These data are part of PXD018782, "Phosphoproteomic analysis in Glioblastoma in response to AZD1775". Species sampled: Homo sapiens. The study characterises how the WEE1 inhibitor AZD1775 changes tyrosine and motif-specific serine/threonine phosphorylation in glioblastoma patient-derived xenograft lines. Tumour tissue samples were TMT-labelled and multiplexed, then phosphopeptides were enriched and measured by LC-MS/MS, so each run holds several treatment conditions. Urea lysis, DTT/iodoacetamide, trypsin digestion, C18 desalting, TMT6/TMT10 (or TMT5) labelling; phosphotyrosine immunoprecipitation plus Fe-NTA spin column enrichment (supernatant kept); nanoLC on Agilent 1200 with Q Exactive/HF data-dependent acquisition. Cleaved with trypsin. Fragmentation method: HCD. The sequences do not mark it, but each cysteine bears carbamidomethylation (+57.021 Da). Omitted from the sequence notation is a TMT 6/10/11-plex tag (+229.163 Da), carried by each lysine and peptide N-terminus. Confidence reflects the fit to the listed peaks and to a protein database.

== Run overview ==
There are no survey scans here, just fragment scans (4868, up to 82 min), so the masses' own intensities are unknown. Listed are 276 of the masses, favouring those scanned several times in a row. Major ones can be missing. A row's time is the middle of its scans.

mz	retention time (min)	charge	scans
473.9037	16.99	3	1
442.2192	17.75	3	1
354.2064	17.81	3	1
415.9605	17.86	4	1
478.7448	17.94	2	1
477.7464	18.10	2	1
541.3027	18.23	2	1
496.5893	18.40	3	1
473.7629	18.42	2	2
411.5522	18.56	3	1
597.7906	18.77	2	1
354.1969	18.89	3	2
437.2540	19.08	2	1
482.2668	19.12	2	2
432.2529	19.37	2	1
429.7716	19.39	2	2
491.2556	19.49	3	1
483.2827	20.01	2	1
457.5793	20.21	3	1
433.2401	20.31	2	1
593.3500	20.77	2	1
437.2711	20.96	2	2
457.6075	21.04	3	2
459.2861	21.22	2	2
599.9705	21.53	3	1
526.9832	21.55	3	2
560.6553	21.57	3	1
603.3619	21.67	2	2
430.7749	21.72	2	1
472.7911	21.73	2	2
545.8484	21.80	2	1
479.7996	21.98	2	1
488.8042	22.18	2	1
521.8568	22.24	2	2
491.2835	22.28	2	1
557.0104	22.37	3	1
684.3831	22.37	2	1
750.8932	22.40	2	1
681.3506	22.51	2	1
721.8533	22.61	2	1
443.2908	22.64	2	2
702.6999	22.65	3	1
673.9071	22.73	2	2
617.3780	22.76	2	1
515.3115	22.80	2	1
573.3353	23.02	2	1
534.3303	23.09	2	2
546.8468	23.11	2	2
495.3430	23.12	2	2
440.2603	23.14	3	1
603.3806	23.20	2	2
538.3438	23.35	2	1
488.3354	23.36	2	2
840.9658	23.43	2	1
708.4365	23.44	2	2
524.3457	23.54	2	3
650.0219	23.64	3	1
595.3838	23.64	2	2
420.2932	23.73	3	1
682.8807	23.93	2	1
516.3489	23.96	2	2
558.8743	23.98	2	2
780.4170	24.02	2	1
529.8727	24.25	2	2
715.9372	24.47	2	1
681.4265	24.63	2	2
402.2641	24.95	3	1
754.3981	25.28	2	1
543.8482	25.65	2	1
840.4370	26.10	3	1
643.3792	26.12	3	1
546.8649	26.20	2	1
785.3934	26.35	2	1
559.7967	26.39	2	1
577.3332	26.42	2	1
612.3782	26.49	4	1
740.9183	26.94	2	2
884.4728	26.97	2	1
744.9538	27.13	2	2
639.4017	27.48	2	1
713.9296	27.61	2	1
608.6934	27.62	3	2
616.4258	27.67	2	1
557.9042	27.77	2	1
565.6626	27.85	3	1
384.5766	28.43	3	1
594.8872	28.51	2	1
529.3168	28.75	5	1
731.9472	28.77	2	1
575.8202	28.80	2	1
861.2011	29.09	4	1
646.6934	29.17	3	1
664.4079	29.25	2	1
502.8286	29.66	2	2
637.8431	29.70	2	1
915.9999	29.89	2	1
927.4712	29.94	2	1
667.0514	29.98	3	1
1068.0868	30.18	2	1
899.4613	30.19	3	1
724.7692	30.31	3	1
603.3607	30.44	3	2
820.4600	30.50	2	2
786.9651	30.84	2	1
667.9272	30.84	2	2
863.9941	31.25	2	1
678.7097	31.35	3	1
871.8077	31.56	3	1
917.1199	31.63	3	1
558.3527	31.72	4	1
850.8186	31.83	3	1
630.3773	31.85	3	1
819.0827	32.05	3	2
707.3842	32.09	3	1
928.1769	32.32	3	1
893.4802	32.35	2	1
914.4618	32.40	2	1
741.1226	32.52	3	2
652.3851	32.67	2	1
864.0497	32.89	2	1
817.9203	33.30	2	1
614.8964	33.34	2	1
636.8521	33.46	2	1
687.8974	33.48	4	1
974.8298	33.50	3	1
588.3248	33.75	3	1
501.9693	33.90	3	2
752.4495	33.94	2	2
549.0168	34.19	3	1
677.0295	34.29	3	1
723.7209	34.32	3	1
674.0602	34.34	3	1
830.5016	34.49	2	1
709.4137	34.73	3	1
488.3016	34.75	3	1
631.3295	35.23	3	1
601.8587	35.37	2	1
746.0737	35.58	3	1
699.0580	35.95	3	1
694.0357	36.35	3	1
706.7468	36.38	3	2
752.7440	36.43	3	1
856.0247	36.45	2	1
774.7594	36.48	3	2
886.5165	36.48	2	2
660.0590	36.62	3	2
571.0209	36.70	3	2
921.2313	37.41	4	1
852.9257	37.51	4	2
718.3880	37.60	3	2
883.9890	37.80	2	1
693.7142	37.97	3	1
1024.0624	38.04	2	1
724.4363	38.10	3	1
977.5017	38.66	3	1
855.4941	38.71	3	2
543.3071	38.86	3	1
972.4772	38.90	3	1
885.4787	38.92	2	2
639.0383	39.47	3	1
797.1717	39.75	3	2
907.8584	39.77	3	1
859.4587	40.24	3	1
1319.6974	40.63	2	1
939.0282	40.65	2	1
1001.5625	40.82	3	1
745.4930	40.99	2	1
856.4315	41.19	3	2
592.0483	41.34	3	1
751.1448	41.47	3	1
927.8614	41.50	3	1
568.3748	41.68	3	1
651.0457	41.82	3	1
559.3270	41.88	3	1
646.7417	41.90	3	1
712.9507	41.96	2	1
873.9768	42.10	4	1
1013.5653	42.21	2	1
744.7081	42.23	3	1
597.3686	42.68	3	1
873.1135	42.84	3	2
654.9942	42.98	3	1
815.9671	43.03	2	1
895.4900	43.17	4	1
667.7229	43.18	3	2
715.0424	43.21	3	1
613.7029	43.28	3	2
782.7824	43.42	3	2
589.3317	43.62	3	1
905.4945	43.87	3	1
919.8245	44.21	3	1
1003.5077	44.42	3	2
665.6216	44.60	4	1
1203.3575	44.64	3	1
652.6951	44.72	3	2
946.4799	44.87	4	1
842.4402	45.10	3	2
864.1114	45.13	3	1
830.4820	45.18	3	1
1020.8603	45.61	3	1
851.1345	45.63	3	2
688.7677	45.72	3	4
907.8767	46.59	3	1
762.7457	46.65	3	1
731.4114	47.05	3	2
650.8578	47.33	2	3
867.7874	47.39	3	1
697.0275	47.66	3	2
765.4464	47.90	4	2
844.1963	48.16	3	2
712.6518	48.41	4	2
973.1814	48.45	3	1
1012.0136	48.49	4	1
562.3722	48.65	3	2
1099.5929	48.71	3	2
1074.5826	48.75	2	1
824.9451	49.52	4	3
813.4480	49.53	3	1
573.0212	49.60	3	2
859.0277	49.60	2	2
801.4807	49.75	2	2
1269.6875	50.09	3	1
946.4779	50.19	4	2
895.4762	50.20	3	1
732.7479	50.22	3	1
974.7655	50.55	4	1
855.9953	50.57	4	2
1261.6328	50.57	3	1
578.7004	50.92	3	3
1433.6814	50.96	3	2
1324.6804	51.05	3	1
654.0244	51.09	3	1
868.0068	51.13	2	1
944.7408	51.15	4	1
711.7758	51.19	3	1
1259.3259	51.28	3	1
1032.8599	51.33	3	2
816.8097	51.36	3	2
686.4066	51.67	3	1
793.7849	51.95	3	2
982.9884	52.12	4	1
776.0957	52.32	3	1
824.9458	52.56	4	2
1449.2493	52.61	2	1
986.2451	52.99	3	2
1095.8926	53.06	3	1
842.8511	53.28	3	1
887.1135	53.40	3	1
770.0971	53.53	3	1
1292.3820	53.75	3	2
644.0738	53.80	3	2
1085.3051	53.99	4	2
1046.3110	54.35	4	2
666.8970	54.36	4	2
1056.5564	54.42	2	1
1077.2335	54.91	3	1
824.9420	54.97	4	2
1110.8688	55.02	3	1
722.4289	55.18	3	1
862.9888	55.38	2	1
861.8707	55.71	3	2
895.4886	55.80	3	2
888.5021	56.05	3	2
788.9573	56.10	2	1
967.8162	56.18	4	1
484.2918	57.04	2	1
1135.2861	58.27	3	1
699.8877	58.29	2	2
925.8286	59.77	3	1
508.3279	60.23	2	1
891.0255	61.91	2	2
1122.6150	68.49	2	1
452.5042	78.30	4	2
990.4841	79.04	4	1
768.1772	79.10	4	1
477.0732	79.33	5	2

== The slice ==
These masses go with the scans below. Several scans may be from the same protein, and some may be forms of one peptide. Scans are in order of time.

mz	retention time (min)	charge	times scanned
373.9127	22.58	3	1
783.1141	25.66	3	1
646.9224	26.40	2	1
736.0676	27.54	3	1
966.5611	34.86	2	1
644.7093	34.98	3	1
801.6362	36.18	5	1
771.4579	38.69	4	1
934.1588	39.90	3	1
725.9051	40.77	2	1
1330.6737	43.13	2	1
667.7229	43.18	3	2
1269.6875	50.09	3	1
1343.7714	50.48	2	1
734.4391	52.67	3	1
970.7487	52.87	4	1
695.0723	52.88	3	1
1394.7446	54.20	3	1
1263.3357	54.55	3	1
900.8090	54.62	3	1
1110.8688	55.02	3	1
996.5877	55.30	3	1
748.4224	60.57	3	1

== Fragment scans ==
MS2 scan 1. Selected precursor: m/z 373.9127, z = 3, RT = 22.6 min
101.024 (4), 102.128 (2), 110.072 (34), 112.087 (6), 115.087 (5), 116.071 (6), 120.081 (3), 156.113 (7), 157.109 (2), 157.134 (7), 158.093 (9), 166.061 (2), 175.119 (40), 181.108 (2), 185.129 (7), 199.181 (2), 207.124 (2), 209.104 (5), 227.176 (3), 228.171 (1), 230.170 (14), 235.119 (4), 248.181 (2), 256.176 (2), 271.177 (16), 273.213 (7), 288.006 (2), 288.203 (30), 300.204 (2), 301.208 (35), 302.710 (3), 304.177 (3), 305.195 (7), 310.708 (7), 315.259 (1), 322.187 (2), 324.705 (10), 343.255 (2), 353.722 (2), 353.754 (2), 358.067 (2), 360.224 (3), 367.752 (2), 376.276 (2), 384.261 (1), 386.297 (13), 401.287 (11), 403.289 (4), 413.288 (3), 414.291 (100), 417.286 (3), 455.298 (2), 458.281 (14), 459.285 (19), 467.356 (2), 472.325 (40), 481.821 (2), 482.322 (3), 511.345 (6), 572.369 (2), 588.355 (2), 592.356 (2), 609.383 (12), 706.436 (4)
Matches: unassigned

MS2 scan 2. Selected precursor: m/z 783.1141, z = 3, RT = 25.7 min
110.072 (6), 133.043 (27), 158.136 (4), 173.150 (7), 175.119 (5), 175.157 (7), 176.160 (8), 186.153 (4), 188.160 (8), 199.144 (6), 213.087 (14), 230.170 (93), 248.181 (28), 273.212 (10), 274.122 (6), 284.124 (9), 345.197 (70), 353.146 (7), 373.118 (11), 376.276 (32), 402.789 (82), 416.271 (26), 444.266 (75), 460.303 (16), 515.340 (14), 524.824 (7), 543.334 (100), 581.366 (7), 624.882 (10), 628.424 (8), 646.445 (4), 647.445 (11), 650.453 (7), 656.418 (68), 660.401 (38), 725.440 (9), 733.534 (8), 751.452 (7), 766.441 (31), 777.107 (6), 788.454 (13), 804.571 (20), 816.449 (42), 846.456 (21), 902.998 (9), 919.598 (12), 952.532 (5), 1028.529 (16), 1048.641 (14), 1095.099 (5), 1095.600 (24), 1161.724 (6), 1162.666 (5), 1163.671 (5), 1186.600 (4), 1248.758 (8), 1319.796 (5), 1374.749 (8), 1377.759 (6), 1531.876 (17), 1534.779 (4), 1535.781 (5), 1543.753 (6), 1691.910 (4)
Matches:
- DVVICPDASLEDAKK (almost certain, 99%)
Source protein: Parkinson disease protein 7 (PARK7, Q99497)
Assigned peaks: 133.043 (imm C(cam)); 199.144 (int. VV); 213.087 (int. PD); 230.170 (cleaved tag); 274.122 (int. IC); 284.124 (int. PDA); 345.197 (b(1)); 373.118 (int. CPD); 376.276 (y(1)); 402.789 (y(3)++); 416.271 (a(2)); 444.266 (b(2)); 460.303 (y(4)++); 515.340 (a(3)); 524.824 (y(5)++); 543.334 (b(3)); 581.366 (y(6)++); 624.882 (y(7)++); 628.424 (a(4)); 656.418 (b(4)); 660.401 (y(8)++); 733.534 (y(2)); 766.441 (y(10)++); 777.107 (prec-H2O+++); 788.454 (a(5)); 804.571 (y(3)); 816.449 (b(5)); 846.456 (y(11)++); 902.998 (y(12)++); 919.598 (y(4)); 952.532 (y(13)++); 1028.529 (b(7)); 1048.641 (y(5)); 1161.724 (y(6)); 1186.600 (b(9)); 1248.758 (y(7)); 1319.796 (y(8)); 1531.876 (y(10)); 1543.753 (b(12)); 1691.910 (y(11))

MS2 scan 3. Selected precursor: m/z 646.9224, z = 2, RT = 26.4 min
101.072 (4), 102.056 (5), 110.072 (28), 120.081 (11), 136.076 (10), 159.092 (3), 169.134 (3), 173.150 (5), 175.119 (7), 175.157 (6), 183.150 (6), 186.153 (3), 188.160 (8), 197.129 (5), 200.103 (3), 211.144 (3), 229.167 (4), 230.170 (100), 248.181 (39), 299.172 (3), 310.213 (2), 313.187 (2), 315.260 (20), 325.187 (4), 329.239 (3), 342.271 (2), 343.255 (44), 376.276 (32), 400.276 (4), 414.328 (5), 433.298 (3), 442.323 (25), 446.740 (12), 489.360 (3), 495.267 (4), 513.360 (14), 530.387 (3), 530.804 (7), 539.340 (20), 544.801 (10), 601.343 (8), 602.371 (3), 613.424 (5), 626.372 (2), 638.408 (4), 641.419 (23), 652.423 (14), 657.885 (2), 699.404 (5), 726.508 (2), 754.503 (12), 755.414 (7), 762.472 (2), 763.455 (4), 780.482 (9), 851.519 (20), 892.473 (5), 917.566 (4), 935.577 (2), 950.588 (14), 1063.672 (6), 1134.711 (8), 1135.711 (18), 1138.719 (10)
Matches:
- LVAQLYK (almost certain, 99%)
Source protein: Citrate synthase, mitochondrial (CS, O75390)
Assigned peaks: 101.072 (imm Q); 136.076 (imm Y); 200.103 (int. AQ); 230.170 (cleaved tag); 299.172 (int. VAQ); 313.187 (int. AQL); 315.260 (a(1)); 343.255 (b(1)); 376.276 (y(1)); 414.328 (a(2)); 442.323 (b(2)); 513.360 (b(3)); 539.340 (y(2)); 613.424 (a(4)); 638.408 (prec-NH3++); 641.419 (b(4)); 652.423 (y(3)); 726.508 (a(5)); 754.503 (b(5)); 762.472 (y(4)-H2O); 763.455 (y(4)-NH3); 780.482 (y(4)); 851.519 (y(5)); 917.566 (b(6)); 950.588 (y(6))

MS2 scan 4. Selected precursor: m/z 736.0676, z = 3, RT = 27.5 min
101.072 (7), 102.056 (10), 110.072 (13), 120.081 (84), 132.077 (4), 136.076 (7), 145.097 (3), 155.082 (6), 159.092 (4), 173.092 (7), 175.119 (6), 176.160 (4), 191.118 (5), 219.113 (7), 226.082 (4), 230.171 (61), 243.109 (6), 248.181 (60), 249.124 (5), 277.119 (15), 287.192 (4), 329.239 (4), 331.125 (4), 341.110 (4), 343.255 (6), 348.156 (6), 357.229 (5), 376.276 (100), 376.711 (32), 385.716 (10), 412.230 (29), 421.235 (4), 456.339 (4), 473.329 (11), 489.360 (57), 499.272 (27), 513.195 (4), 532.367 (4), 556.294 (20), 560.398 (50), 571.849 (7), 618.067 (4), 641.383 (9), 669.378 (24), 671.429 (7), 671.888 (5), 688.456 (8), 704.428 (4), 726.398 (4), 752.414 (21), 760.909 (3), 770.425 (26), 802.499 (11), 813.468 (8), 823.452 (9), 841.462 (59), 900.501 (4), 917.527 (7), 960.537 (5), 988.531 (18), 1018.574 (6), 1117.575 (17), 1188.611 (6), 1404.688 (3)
Matches:
- GPDGLTAFEATDNQAIK (almost certain, 99%)
Source protein: Myotrophin (MTPN, P58546)
Assigned peaks: 101.072 (imm Q); 102.056 (imm E); 120.081 (imm F); 145.097 (int. TA-CO); 155.082 (int. TA-H2O); 173.092 (int. TA); 191.118 (int. AF-CO); 219.113 (int. AF); 230.171 (cleaved tag); 243.109 (int. NQ); 249.124 (int. FE-CO); 277.119 (int. FE); 287.192 (b(1)); 331.125 (int. TDN); 348.156 (int. AFE); 376.276 (y(1)); 489.360 (y(2)); 499.272 (b(3)); 556.294 (b(4)); 560.398 (y(3)); 641.383 (a(5)); 669.378 (b(5)); 671.429 (y(4)-NH3); 688.456 (y(4)); 752.414 (b(6)-H2O); 770.425 (b(6)); 802.499 (y(5)); 813.468 (a(7)); 823.452 (b(7)-H2O); 841.462 (b(7)); 900.501 (y(6)-NH3); 917.527 (y(6)); 960.537 (a(8)); 988.531 (b(8)); 1018.574 (y(7)); 1117.575 (b(9)); 1188.611 (b(10)); 1404.688 (b(12))

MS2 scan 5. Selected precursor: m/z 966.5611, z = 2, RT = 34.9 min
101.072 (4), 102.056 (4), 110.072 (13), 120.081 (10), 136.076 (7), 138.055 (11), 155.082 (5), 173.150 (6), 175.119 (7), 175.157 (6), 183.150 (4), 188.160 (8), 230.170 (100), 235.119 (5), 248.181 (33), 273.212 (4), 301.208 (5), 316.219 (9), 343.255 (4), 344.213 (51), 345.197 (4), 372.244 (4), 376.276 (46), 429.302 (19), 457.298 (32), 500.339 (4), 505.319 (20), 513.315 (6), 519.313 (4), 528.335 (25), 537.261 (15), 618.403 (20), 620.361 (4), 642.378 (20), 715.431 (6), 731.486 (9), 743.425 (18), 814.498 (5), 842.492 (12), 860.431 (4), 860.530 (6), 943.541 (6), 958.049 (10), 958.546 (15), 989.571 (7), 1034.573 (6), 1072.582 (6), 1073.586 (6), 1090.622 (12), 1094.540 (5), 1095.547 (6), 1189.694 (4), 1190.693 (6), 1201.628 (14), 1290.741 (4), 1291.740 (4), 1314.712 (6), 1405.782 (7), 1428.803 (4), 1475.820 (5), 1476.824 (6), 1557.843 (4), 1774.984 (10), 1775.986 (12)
Matches:
- NLANTVTEEILEK (almost certain, 99%)
Source protein: Heterogeneous nuclear ribonucleoprotein Q (SYNCRIP, O60506)
Assigned peaks: 102.056 (imm E); 230.170 (cleaved tag); 316.219 (a(1)); 344.213 (b(1)); 376.276 (y(1)); 429.302 (a(2)); 457.298 (b(2)); 500.339 (a(3)); 505.319 (y(2)); 528.335 (b(3)); 618.403 (y(3)); 642.378 (b(4)); 715.431 (a(5)); 731.486 (y(4)); 743.425 (b(5)); 814.498 (a(6)); 842.492 (b(6)); 860.530 (y(5)); 943.541 (b(7)); 958.049 (prec-NH3++); 958.546 (prec-NH3++ isotope); 989.571 (y(6)); 1072.582 (b(8)); 1073.586 (y(7)-NH3); 1090.622 (y(7)); 1189.694 (y(8)); 1190.693 (y(8) isotope); 1201.628 (b(9)); 1290.741 (y(9)); 1291.740 (y(9) isotope); 1314.712 (b(10)); 1475.820 (y(11)); 1476.824 (y(11) isotope)

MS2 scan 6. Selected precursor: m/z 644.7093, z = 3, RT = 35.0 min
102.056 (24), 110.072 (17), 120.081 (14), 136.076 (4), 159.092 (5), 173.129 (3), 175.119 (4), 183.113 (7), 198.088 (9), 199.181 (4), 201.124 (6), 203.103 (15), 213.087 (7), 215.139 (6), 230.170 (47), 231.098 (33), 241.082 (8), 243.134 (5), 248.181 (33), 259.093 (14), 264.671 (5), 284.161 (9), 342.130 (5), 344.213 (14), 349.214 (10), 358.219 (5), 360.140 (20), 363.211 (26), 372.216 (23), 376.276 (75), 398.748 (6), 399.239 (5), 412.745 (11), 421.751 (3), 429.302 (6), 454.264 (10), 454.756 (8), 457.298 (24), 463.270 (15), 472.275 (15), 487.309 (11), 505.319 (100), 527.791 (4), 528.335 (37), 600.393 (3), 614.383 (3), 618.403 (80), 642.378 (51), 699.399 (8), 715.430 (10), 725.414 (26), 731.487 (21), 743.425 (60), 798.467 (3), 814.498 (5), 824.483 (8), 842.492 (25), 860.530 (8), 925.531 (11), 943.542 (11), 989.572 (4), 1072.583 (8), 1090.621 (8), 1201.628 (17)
The same neutral mass as scan 5, at another charge and at about the same time. The peaks in common include that scan's b(9), y(1), y(2), y(3), y(4), y(5), y(6) and y(7).
Matches:
- NLANTVTEEILEK (almost certain, 99%)
Source protein: Heterogeneous nuclear ribonucleoprotein Q (SYNCRIP, O60506)
Assigned peaks: 102.056 (imm E); 173.129 (int. TV-CO); 183.113 (int. TV-H2O); 201.124 (int. TV); 203.103 (int. TE-CO); 213.087 (int. TE-H2O); 215.139 (int. EI-CO); 230.170 (cleaved tag); 231.098 (int. TE); 241.082 (int. EE-H2O); 243.134 (int. EI); 259.093 (int. EE); 342.130 (int. TEE-H2O); 344.213 (b(1)); 360.140 (int. TEE); 376.276 (y(1)); 429.302 (a(2)); 457.298 (b(2)); 487.309 (y(2)-H2O); 505.319 (y(2)); 528.335 (b(3)); 600.393 (y(3)-H2O); 614.383 (a(4)); 618.403 (y(3)); 642.378 (b(4)); 715.430 (a(5)); 725.414 (b(5)-H2O); 731.487 (y(4)); 743.425 (b(5)); 814.498 (a(6)); 824.483 (b(6)-H2O); 842.492 (b(6)); 860.530 (y(5)); 925.531 (b(7)-H2O); 943.542 (b(7)); 989.572 (y(6)); 1072.583 (b(8)); 1090.621 (y(7)); 1201.628 (b(9))

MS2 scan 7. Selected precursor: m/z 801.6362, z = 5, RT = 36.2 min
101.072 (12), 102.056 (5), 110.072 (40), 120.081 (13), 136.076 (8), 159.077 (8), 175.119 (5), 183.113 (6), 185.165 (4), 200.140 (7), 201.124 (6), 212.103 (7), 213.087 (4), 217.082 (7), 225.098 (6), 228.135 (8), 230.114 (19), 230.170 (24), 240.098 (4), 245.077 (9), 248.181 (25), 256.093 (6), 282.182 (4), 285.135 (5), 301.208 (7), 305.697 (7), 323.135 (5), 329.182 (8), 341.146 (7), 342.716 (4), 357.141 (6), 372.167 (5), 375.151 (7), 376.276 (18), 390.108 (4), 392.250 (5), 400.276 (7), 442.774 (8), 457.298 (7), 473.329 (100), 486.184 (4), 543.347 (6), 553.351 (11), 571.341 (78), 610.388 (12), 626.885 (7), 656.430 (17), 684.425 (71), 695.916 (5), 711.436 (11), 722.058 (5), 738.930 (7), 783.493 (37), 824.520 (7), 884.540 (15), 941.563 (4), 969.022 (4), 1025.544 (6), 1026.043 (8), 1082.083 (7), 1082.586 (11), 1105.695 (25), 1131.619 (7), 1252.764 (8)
Matches:
- AVGNIVTGTDEQTQVVLNCDALSHFPALLTHPK (almost certain, 99%)
Source protein: Importin subunit alpha-3 (KPNA4, O00629)
Assigned peaks: 101.072 (imm Q); 102.056 (imm E); 110.072 (imm H); 120.081 (imm F); 159.077 (int. TG); 183.113 (int. VT-H2O); 200.140 (int. NI-CO); 201.124 (int. VT); 212.103 (int. QT-H2O); 217.082 (int. TD); 225.098 (int. SH); 228.135 (int. NI); 230.114 (int. QT); 230.170 (cleaved tag); 245.077 (int. DE); 282.182 (int. PAL); 285.135 (int. HF); 301.208 (b(1)); 305.697 (y(3)++); 329.182 (int. TQV); 372.167 (int. SHF); 375.151 (int. TGTD); 376.276 (y(1)); 390.108 (int. NCD); 400.276 (b(2)); 457.298 (b(3)); 473.329 (y(2)); 543.347 (a(4)); 553.351 (y(8)++); 571.341 (b(4)); 610.388 (y(3)); 626.885 (y(9)++); 656.430 (a(5)); 684.425 (b(5)); 711.436 (y(4)); 738.930 (y(11)++); 783.493 (b(6)); 824.520 (y(5)); 884.540 (b(7)); 941.563 (b(8)); 1025.544 (y(16)++); 1026.043 (y(16)++ isotope); 1082.083 (y(17)++); 1082.586 (y(17)++ isotope); 1105.695 (y(8)); 1131.619 (y(18)++); 1252.764 (y(9))

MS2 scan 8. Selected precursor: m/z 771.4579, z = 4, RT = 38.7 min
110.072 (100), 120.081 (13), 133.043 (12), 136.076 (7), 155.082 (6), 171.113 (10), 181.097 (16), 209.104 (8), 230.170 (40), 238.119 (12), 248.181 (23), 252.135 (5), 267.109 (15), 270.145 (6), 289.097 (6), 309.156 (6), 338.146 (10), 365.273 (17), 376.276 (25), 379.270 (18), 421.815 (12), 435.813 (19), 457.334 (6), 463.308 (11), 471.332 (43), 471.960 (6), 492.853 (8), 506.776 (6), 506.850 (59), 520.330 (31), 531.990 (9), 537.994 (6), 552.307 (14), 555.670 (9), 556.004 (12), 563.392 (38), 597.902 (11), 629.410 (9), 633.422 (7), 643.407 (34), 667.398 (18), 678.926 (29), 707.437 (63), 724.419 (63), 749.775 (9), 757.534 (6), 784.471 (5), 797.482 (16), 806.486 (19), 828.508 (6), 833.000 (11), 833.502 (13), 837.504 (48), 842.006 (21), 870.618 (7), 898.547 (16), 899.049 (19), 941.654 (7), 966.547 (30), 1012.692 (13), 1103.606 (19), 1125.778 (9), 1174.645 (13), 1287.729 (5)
Matches:
- KGLIAAICAGPTALLAHEIGFGSK (almost certain, 99%)
Source protein: Parkinson disease protein 7 (PARK7, Q99497)
Assigned peaks: 110.072 (imm H); 120.081 (imm F); 133.043 (imm C(cam)); 155.082 (int. GP); 171.113 (int. GL); 209.104 (int. AH); 230.170 (cleaved tag); 252.135 (int. PTA-H2O); 267.109 (int. HE); 270.145 (int. PTA); 289.097 (int. CAG); 338.146 (int. AHE); 376.276 (y(1)); 379.270 (b(3)++); 435.813 (b(4)++); 463.308 (y(2)); 471.332 (b(5)++); 506.850 (b(6)++); 520.330 (y(3)); 552.307 (y(8)++); 563.392 (b(7)++); 643.407 (b(8)++); 667.398 (y(4)); 678.926 (b(9)++); 707.437 (b(10)++); 724.419 (y(5)); 757.534 (b(3)); 797.482 (b(12)-H2O++); 806.486 (b(12)++); 833.000 (b(13)-H2O++); 833.502 (b(13)-H2O++ isotope); 837.504 (y(6)); 842.006 (b(13)++); 870.618 (b(4)); 898.547 (b(14)++); 899.049 (b(14)++ isotope); 941.654 (b(5)); 966.547 (y(7)); 1012.692 (b(6)); 1103.606 (y(8)); 1125.778 (b(7)); 1174.645 (y(9)); 1287.729 (y(10))

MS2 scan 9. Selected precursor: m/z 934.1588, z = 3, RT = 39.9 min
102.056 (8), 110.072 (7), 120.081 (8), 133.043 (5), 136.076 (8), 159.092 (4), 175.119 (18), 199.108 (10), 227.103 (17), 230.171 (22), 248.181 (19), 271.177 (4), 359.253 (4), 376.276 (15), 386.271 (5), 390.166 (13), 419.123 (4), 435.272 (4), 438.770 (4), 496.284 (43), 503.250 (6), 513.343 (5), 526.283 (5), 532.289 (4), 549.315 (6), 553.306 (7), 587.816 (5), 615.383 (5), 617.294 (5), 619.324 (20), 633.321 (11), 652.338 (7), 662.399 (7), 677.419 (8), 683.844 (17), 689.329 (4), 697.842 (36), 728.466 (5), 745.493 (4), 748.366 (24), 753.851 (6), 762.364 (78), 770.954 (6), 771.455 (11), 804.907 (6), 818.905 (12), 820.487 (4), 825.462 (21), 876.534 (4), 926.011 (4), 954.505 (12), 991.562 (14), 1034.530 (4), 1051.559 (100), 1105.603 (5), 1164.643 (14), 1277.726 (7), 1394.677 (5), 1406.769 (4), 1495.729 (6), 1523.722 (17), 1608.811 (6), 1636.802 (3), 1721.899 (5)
Matches:
- RVFIMDNCEELIPEYLNFIR (highly likely, 90%)
Source protein: Heat shock protein HSP 90-alpha (HSP90AA1, P07900)
Assigned peaks: 102.056 (imm E); 120.081 (imm F); 133.043 (imm C(cam)); 136.076 (imm Y); 175.119 (y(1)); 199.108 (int. PE-CO); 227.103 (int. PE); 230.171 (cleaved tag); 271.177 (y(2)-NH3); 386.271 (b(1)); 390.166 (int. PEY); 419.123 (int. CEE); 435.272 (y(3)); 438.770 (b(5)++); 496.284 (b(6)++); 503.250 (int. IPEY); 526.283 (y(8)++); 532.289 (y(4)-NH3); 549.315 (y(4)); 553.306 (b(7)++); 615.383 (b(3)-NH3); 617.294 (int. PEYLN); 633.321 (b(8)++); 662.399 (y(5)); 689.329 (b(9)-NH3++); 697.842 (b(9)++); 728.466 (b(4)-NH3); 745.493 (b(4)); 753.851 (b(10)-NH3++); 762.364 (b(10)++); 818.905 (b(11)++); 825.462 (y(6)); 876.534 (b(5)); 954.505 (y(7)); 991.562 (b(6)); 1034.530 (y(8)-NH3); 1051.559 (y(8)); 1105.603 (b(7)); 1164.643 (y(9)); 1277.726 (y(10)); 1394.677 (b(9)); 1406.769 (y(11)); 1495.729 (a(10)); 1523.722 (b(10)); 1608.811 (a(11)); 1636.802 (b(11))

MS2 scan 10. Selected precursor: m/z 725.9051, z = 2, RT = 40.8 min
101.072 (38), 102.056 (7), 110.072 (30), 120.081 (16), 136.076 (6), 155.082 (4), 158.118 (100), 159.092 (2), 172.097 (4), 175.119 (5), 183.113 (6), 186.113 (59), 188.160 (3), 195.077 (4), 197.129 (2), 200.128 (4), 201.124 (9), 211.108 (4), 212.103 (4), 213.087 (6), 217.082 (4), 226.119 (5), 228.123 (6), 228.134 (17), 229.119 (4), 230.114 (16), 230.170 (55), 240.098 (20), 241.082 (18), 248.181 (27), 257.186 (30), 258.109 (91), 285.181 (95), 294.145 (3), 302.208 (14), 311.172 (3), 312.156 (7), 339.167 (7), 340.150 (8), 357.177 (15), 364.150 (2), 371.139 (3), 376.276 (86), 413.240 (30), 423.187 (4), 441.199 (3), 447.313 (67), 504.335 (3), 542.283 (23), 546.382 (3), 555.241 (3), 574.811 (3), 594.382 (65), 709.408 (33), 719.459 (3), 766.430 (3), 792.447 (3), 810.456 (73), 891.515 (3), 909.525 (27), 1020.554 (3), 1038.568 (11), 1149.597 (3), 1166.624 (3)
Matches: unidentified

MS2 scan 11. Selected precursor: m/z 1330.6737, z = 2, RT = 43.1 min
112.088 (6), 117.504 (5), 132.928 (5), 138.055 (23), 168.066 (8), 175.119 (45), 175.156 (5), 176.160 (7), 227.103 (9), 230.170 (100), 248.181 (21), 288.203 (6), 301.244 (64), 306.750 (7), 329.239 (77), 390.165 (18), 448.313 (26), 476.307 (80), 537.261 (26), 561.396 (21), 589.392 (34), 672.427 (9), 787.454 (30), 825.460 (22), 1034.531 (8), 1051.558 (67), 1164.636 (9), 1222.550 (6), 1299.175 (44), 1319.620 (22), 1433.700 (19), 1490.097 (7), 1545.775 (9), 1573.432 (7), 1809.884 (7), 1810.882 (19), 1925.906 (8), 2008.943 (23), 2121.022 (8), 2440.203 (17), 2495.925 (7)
Compared with scan 9, this peptide measures about 140.12 Da lighter. The peaks in common include that scan's y(1), y(6), y(8) and y(9).
Matches:
- VFIM(+15.99)DNCEELIPEYLNFIR (almost certain, 99%)
Source protein: Heat shock protein HSP 90-alpha (HSP90AA1, P07900)
Assigned peaks: 112.088 (imm R-NH3); 175.119 (y(1)); 227.103 (int. PE); 230.170 (cleaved tag); 288.203 (y(2)); 301.244 (a(1)); 329.239 (b(1)); 390.165 (int. PEY); 448.313 (a(2)); 476.307 (b(2)); 561.396 (a(3)); 589.392 (b(3)); 672.427 (b(4)-CH4SO); 787.454 (b(5)-CH4SO); 825.460 (y(6)); 1034.531 (y(8)-NH3); 1051.558 (y(8)); 1164.636 (y(9)); 1319.620 (b(9)-CH4SO); 1545.775 (b(11)-CH4SO); 1809.884 (y(14)); 2121.022 (y(17)-CH4SO)

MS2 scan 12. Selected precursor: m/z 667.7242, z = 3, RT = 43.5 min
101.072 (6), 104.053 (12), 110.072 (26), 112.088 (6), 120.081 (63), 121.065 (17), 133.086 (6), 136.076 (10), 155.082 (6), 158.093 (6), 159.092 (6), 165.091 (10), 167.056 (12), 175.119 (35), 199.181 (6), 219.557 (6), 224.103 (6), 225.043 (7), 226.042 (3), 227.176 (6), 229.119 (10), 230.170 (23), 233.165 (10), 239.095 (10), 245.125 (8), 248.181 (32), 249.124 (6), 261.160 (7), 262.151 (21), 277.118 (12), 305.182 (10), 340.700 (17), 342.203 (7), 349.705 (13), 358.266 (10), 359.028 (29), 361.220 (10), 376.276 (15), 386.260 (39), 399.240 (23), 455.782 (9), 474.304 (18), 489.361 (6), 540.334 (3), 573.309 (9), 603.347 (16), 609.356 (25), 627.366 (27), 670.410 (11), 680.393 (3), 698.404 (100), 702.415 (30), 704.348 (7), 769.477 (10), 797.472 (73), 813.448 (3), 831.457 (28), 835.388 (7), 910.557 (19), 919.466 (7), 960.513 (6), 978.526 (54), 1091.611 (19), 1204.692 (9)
Matches:
- GVPGSAVLLFEVELVSR (almost certain, 99%)
Source protein: Peptidyl-prolyl cis-trans isomerase FKBP10 (FKBP10, Q96AY3)
Assigned peaks: 112.088 (imm R-NH3); 120.081 (imm F); 155.082 (int. PG); 158.093 (y(1)-NH3); 175.119 (y(1)); 199.181 (int. LL-CO); 227.176 (int. LL); 229.119 (int. EV); 230.170 (cleaved tag); 233.165 (int. LF-CO); 245.125 (y(2)-NH3); 249.124 (int. FE-CO); 261.160 (int. LF); 262.151 (y(2)); 277.118 (int. FE); 342.203 (int. VEL); 358.266 (a(2)); 361.220 (y(3)); 386.260 (b(2)); 474.304 (y(4)); 540.334 (b(4)); 603.347 (y(5)); 609.356 (b(5)-H2O); 627.366 (b(5)); 670.410 (a(6)); 680.393 (b(6)-H2O); 698.404 (b(6)); 702.415 (y(6)); 769.477 (a(7)); 797.472 (b(7)); 813.448 (y(7)-H2O); 831.457 (y(7)); 910.557 (b(8)); 960.513 (y(8)-H2O); 978.526 (y(8)); 1091.611 (y(9)); 1204.692 (y(10))

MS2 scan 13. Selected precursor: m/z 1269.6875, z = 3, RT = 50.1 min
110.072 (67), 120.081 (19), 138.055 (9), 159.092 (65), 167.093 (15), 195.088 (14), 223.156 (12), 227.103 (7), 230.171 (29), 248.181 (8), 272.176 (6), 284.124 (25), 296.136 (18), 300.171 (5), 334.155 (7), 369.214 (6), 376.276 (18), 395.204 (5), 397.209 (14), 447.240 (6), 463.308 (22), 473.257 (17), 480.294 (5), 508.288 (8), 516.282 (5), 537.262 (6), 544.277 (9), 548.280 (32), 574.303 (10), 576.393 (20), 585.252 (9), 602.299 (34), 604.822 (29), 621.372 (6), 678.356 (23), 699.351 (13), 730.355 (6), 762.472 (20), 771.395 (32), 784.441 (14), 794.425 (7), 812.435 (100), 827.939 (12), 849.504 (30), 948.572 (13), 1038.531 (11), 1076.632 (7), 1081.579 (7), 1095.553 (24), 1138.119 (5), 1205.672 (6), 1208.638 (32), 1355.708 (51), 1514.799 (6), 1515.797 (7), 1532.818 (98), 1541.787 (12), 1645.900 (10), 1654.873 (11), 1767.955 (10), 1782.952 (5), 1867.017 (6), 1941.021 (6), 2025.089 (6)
Matches:
- GGEEPLPEGLFWLLVTGHIPTEEQVSWLSK (almost certain, 99%)
Source protein: Citrate synthase, mitochondrial (CS, O75390)
Assigned peaks: 110.072 (imm H); 120.081 (imm F); 159.092 (imm W); 167.093 (int. GH-CO); 195.088 (int. GH); 223.156 (y(2)-H2O++); 227.103 (int. EP); 230.171 (cleaved tag); 272.176 (int. WL-CO); 284.124 (int. PEG); 296.136 (int. TGH); 300.171 (int. WL); 334.155 (int. FW); 376.276 (y(1)); 395.204 (int. VTGH); 397.209 (int. LPEG); 447.240 (int. LFW); 463.308 (y(2)); 473.257 (b(3)); 544.277 (int. PEGLF); 574.303 (a(4)); 576.393 (y(3)); 585.252 (int. PTEEQ); 602.299 (b(4)); 699.351 (b(5)); 730.355 (int. PEGLFW); 762.472 (y(4)); 784.441 (a(6)); 794.425 (b(6)-H2O); 812.435 (b(6)); 849.504 (y(5)); 948.572 (y(6)); 1038.531 (b(8)); 1076.632 (y(7)); 1081.579 (b(18)++); 1095.553 (b(9)); 1138.119 (b(19)++); 1205.672 (y(8)); 1208.638 (b(10)); 1355.708 (b(11)); 1514.799 (y(11)-H2O); 1515.797 (y(11)-NH3); 1532.818 (y(11)); 1541.787 (b(12)); 1645.900 (y(12)); 1654.873 (b(13)); 1767.955 (b(14)); 1782.952 (y(13)); 1867.017 (b(15)); 1941.021 (y(15)); 2025.089 (b(17))

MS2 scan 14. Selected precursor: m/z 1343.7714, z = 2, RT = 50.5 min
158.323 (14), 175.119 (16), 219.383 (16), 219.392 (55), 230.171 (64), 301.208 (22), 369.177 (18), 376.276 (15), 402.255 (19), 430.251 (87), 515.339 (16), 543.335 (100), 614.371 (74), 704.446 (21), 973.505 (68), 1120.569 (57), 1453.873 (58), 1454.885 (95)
Matches:
- AELATEEFLPVTPILEGFVILR (highly likely, 90%)
Source protein: 26S proteasome non-ATPase regulatory subunit 2 (PSMD2, Q13200)
Assigned peaks: 175.119 (y(1)); 230.171 (cleaved tag); 301.208 (b(1)); 402.255 (a(2)); 430.251 (b(2)); 515.339 (a(3)); 543.335 (b(3)); 614.371 (b(4)); 704.446 (y(6)); 973.505 (b(7)); 1120.569 (b(8)); 1453.873 (y(13)); 1454.885 (y(13) isotope)

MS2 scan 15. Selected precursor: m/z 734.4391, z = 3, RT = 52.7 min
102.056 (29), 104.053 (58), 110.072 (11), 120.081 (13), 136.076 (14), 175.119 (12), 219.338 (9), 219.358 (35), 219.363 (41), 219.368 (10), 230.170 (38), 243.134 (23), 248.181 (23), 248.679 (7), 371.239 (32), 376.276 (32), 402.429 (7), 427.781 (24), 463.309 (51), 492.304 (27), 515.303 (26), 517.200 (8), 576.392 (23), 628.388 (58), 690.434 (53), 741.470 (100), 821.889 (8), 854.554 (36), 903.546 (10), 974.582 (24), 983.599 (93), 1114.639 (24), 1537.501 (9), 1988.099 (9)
Matches:
- GIDIIIEMLANVNLSK (almost certain, 99%)
Source protein: Quinone oxidoreductase (CRYZ, Q08257)
Assigned peaks: 102.056 (imm E); 104.053 (imm M); 230.170 (cleaved tag); 243.134 (int. IE); 376.276 (y(1)); 463.309 (y(2)); 515.303 (b(3)); 576.392 (y(3)); 628.388 (b(4)); 690.434 (y(4)); 741.470 (b(5)); 854.554 (b(6)); 903.546 (y(6)); 974.582 (y(7)); 983.599 (b(7)); 1114.639 (b(8))

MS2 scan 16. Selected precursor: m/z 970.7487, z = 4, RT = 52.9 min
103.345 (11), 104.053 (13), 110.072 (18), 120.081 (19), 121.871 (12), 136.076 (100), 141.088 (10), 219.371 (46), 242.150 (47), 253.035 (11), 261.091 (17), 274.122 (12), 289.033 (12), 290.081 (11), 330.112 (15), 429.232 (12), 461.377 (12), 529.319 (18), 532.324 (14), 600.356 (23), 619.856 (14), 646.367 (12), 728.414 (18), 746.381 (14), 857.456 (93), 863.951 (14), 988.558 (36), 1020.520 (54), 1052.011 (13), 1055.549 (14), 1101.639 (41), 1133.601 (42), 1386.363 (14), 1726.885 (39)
Matches:
- DALAQEYLMECIIQVFPDEFHLQTLNPFLR (highly likely, 90%)
Source protein: Vacuolar protein sorting-associated protein 35 (VPS35, Q96QK1)
Assigned peaks: 104.053 (imm M); 110.072 (imm H); 120.081 (imm F); 136.076 (imm Y); 242.150 (int. IQ); 261.091 (int. ME); 274.122 (int. CI); 290.081 (int. EC); 529.319 (b(3)); 532.324 (y(4)); 600.356 (b(4)); 619.856 (y(10)++); 646.367 (y(5)); 728.414 (b(5)); 857.456 (b(6)); 863.951 (y(14)++); 988.558 (y(8)); 1020.520 (b(7)); 1101.639 (y(9)); 1133.601 (b(8)); 1726.885 (y(14))

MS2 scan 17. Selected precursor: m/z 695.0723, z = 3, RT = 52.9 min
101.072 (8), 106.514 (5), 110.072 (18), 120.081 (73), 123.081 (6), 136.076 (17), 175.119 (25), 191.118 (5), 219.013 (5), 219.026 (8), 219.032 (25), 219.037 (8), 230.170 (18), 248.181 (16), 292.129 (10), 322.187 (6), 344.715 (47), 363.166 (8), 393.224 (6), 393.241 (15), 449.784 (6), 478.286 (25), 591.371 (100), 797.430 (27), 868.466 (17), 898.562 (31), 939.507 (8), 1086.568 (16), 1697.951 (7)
Matches:
- FTLPPLVFAAYQLAFR (almost certain, 99%)
Source protein: Vacuolar protein sorting-associated protein 35 (VPS35, Q96QK1)
Assigned peaks: 101.072 (imm Q); 120.081 (imm F); 136.076 (imm Y); 175.119 (y(1)); 230.170 (cleaved tag); 292.129 (int. YQ); 322.187 (y(2)); 363.166 (int. AYQ); 393.224 (y(3)); 478.286 (b(2)); 591.371 (b(3)); 797.430 (y(6)); 868.466 (y(7)); 898.562 (b(6)); 939.507 (y(8)); 1086.568 (y(9))

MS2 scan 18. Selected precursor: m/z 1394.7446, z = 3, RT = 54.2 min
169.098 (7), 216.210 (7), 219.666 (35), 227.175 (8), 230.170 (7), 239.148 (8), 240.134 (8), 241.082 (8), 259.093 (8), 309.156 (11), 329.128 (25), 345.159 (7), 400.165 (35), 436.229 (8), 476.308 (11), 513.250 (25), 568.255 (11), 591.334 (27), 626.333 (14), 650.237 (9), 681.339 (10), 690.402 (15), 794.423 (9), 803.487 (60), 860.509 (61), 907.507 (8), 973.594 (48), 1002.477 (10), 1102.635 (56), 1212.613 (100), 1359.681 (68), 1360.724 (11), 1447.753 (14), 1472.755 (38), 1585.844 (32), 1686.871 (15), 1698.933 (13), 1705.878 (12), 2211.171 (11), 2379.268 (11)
Matches:
- FVDVLGLEEESLGSVPAPACALLLLFPLTAQHENFR (almost certain, 99%)
Source protein: Ubiquitin carboxyl-terminal hydrolase isozyme L1 (UCHL1, P09936)
Assigned peaks: 169.098 (int. PA); 227.175 (int. LL); 230.170 (cleaved tag); 240.134 (int. APA); 241.082 (int. EE-H2O); 259.093 (int. EE); 329.128 (int. PAC); 345.159 (int. CAL); 400.165 (int. APAC); 436.229 (y(3)); 476.308 (b(2)); 513.250 (int. PACAL); 568.255 (int. PAPACA); 591.334 (b(3)); 626.333 (int. PACALL); 690.402 (b(4)); 803.487 (b(5)); 860.509 (b(6)); 973.594 (b(7)); 1002.477 (y(8)); 1102.635 (b(8)); 1212.613 (y(10)); 1359.681 (y(11)); 1360.724 (b(10)); 1447.753 (b(11)); 1472.755 (y(12)); 1585.844 (y(13)); 1686.871 (b(14)-H2O); 1698.933 (y(14)); 2211.171 (y(19)); 2379.268 (y(21))

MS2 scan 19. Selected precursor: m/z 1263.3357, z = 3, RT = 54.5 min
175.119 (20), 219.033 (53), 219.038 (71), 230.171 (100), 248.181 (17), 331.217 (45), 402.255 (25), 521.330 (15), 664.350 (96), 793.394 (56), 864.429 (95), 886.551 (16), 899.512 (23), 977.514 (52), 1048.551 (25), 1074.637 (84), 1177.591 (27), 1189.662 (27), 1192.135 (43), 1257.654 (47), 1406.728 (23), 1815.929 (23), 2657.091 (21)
Matches:
- TAFDEAIAELDTLNEESYKDSTLIMQLLR (highly likely, 90%)
Source protein: 14-3-3 protein beta/alpha (YWHAB, P31946)
Assigned peaks: 175.119 (y(1)); 230.171 (cleaved tag); 331.217 (b(1)); 402.255 (b(2)); 521.330 (a(3)); 664.350 (b(4)); 793.394 (b(5)); 864.429 (b(6)); 886.551 (y(7)); 977.514 (b(7)); 1048.551 (b(8)); 1074.637 (y(9)); 1177.591 (b(9)); 1189.662 (y(10)); 1192.135 (y(18)++); 1257.654 (prec-NH3+++)

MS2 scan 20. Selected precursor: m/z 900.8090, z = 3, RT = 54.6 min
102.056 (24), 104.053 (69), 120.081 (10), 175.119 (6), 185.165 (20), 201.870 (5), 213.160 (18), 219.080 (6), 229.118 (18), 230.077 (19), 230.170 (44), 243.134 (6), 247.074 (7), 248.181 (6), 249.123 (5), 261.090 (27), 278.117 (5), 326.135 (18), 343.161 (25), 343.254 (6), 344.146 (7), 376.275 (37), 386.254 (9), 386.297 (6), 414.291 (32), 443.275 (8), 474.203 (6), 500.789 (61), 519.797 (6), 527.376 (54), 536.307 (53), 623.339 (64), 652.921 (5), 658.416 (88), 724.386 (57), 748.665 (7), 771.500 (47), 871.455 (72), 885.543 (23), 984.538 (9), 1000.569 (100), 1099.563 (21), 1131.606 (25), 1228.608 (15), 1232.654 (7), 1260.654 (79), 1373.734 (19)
Matches:
- LALMLNDMELVEDIFTSCK (almost certain, 99%)
Source protein: 26S proteasome non-ATPase regulatory subunit 2 (PSMD2, Q13200)
Assigned peaks: 102.056 (imm E); 104.053 (imm M); 120.081 (imm F); 185.165 (int. LV-CO); 213.160 (int. LV); 219.080 (int. DM-CO); 229.118 (int. VE); 230.077 (int. ND); 230.170 (cleaved tag); 243.134 (int. EL); 247.074 (int. DM); 249.123 (int. FT); 261.090 (int. ME); 326.135 (int. VED-H2O); 343.161 (int. LND); 343.254 (b(1)); 344.146 (int. VED); 376.275 (y(1)); 386.297 (a(2)); 414.291 (b(2)); 474.203 (int. MLND); 527.376 (b(3)); 536.307 (y(2)); 623.339 (y(3)); 658.416 (b(4)); 724.386 (y(4)); 771.500 (b(5)); 871.455 (y(5)); 885.543 (b(6)); 984.538 (y(6)); 1000.569 (b(7)); 1099.563 (y(7)); 1131.606 (b(8)); 1228.608 (y(8)); 1232.654 (a(9)); 1260.654 (b(9)); 1373.734 (b(10))

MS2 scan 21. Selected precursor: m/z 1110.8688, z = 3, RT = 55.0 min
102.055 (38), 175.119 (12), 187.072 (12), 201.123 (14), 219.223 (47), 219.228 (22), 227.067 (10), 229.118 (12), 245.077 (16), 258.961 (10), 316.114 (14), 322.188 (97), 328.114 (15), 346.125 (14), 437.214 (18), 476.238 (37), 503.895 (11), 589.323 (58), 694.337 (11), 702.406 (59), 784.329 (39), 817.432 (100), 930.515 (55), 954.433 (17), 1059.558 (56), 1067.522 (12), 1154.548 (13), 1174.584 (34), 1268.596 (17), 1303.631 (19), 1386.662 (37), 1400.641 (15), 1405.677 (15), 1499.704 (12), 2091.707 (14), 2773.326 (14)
Matches:
- MDLIDLEDETIDAEVMNSLAVTMDDFR (highly likely, 90%)
Source protein: Transitional endoplasmic reticulum ATPase (VCP, P55072)
Assigned peaks: 102.055 (imm E); 175.119 (y(1)); 187.072 (int. DA); 201.123 (int. SL); 227.067 (int. ED-H2O); 229.118 (int. DL); 245.077 (int. ED); 316.114 (int. DAE); 322.188 (y(2)); 328.114 (int. DET-H2O); 346.125 (int. DET); 437.214 (y(3)); 476.238 (b(2)); 589.323 (b(3)); 702.406 (b(4)); 784.329 (y(6)); 817.432 (b(5)); 930.515 (b(6)); 954.433 (y(8)); 1059.558 (b(7)); 1067.522 (y(9)); 1154.548 (y(10)); 1174.584 (b(8)); 1268.596 (y(11)); 1303.631 (b(9)); 1386.662 (b(10)-H2O)

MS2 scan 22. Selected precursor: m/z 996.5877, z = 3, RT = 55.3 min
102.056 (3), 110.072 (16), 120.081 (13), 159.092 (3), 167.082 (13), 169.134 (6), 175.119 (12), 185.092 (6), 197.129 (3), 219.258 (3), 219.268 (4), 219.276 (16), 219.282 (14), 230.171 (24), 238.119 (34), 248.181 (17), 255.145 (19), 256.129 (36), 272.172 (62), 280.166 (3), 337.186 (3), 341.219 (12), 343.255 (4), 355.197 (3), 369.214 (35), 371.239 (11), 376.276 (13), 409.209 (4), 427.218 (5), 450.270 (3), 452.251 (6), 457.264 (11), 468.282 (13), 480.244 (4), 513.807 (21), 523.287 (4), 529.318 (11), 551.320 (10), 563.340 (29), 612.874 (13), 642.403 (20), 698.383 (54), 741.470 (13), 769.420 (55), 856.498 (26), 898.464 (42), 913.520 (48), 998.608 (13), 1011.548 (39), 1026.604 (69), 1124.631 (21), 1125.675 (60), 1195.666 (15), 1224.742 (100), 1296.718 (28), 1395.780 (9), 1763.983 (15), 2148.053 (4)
Matches:
- LGELVDGLVVPSALVTAILEAPVTEPR (almost certain, 99%)
Source protein: Vacuolar protein sorting-associated protein 52 homolog (VPS52, Q8N1B4)
Assigned peaks: 102.056 (imm E); 167.082 (int. PS-H2O); 169.134 (int. VP-CO); 175.119 (y(1)); 185.092 (int. PS); 197.129 (int. VP); 230.171 (cleaved tag); 238.119 (int. PSA-H2O); 255.145 (y(2)-NH3); 256.129 (int. PSA); 272.172 (y(2)); 343.255 (b(1)); 355.197 (int. VPSA); 369.214 (int. PSAL); 427.218 (int. PVTE); 468.282 (int. PSALV); 529.318 (b(3)); 642.403 (b(4)); 698.383 (y(6)); 741.470 (b(5)); 769.420 (y(7)); 856.498 (b(6)); 898.464 (y(8)); 913.520 (b(7)); 998.608 (a(8)); 1011.548 (y(9)); 1026.604 (b(8)); 1124.631 (y(10)); 1125.675 (b(9)); 1195.666 (y(11)); 1224.742 (b(10)); 1296.718 (y(12)); 1395.780 (y(13)); 1763.983 (y(17))

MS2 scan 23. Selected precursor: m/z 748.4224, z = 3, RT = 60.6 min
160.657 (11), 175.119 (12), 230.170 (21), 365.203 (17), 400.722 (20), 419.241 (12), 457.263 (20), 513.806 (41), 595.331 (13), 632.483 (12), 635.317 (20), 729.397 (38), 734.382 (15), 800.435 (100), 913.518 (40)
Matches:
- GEAIEAILAALEVVSEPFR (highly likely, 90%)
Source protein: 26S proteasome non-ATPase regulatory subunit 2 (PSMD2, Q13200)
Assigned peaks: 175.119 (y(1)); 230.170 (cleaved tag); 419.241 (y(3)); 635.317 (y(5)); 729.397 (b(5)); 734.382 (y(6)); 800.435 (b(6)); 913.518 (b(7))

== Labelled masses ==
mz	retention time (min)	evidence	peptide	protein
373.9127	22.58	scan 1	unlabelled	-
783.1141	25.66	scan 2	DVVICPDASLEDAKK	PARK7
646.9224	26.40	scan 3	LVAQLYK	CS
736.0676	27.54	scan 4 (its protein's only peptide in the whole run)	GPDGLTAFEATDNQAIK	MTPN (rests on one peptide)
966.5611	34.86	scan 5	NLANTVTEEILEK	SYNCRIP
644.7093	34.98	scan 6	NLANTVTEEILEK	SYNCRIP
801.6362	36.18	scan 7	AVGNIVTGTDEQTQVVLNCDALSHFPALLTHPK	KPNA4
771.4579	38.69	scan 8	KGLIAAICAGPTALLAHEIGFGSK	PARK7
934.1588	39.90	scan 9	RVFIMDNCEELIPEYLNFIR	HSP90AA1
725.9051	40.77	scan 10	unlabelled	-
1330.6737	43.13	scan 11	VFIM(+15.99)DNCEELIPEYLNFIR	HSP90AA1
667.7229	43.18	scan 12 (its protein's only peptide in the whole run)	GVPGSAVLLFEVELVSR	FKBP10 (rests on one peptide)
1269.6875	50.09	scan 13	GGEEPLPEGLFWLLVTGHIPTEEQVSWLSK	CS
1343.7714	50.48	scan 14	AELATEEFLPVTPILEGFVILR	PSMD2
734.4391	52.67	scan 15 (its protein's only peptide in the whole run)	GIDIIIEMLANVNLSK	CRYZ (rests on one peptide)
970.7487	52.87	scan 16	DALAQEYLMECIIQVFPDEFHLQTLNPFLR	VPS35
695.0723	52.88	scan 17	FTLPPLVFAAYQLAFR	VPS35
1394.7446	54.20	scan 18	FVDVLGLEEESLGSVPAPACALLLLFPLTAQHENFR	UCHL1
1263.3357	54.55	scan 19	TAFDEAIAELDTLNEESYKDSTLIMQLLR	YWHAB
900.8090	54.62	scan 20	LALMLNDMELVEDIFTSCK	PSMD2
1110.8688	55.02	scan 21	MDLIDLEDETIDAEVMNSLAVTMDDFR	VCP
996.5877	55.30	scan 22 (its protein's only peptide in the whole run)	LGELVDGLVVPSALVTAILEAPVTEPR	VPS52 (rests on one peptide)
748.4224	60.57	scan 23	GEAIEAILAALEVVSEPFR	PSMD2

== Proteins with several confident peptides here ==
- Scans 2 and 8: 2 peptides of Parkinson disease protein 7 (PARK7, Q99497). These scans cover residues 49-63 and 99-122 of its 189 residues.
- Scans 3 and 13: 2 peptides of Citrate synthase, mitochondrial (CS, O75390). These scans cover residues 110-139 and 376-382 of its 466 residues.
- Scans 9 and 11: 2 peptides of Heat shock protein HSP 90-alpha (HSP90AA1, P07900). These scans cover residues 367-386 of its 732 residues.
- Scans 14, 20 and 23: 3 peptides of 26S proteasome non-ATPase regulatory subunit 2 (PSMD2, Q13200). These scans cover residues 268-286, 570-588 and 880-901 of its 908 residues.
- Scans 16 and 17: 2 peptides of Vacuolar protein sorting-associated protein 35 (VPS35, Q96QK1). These scans cover residues 255-284 and 527-542 of its 796 residues.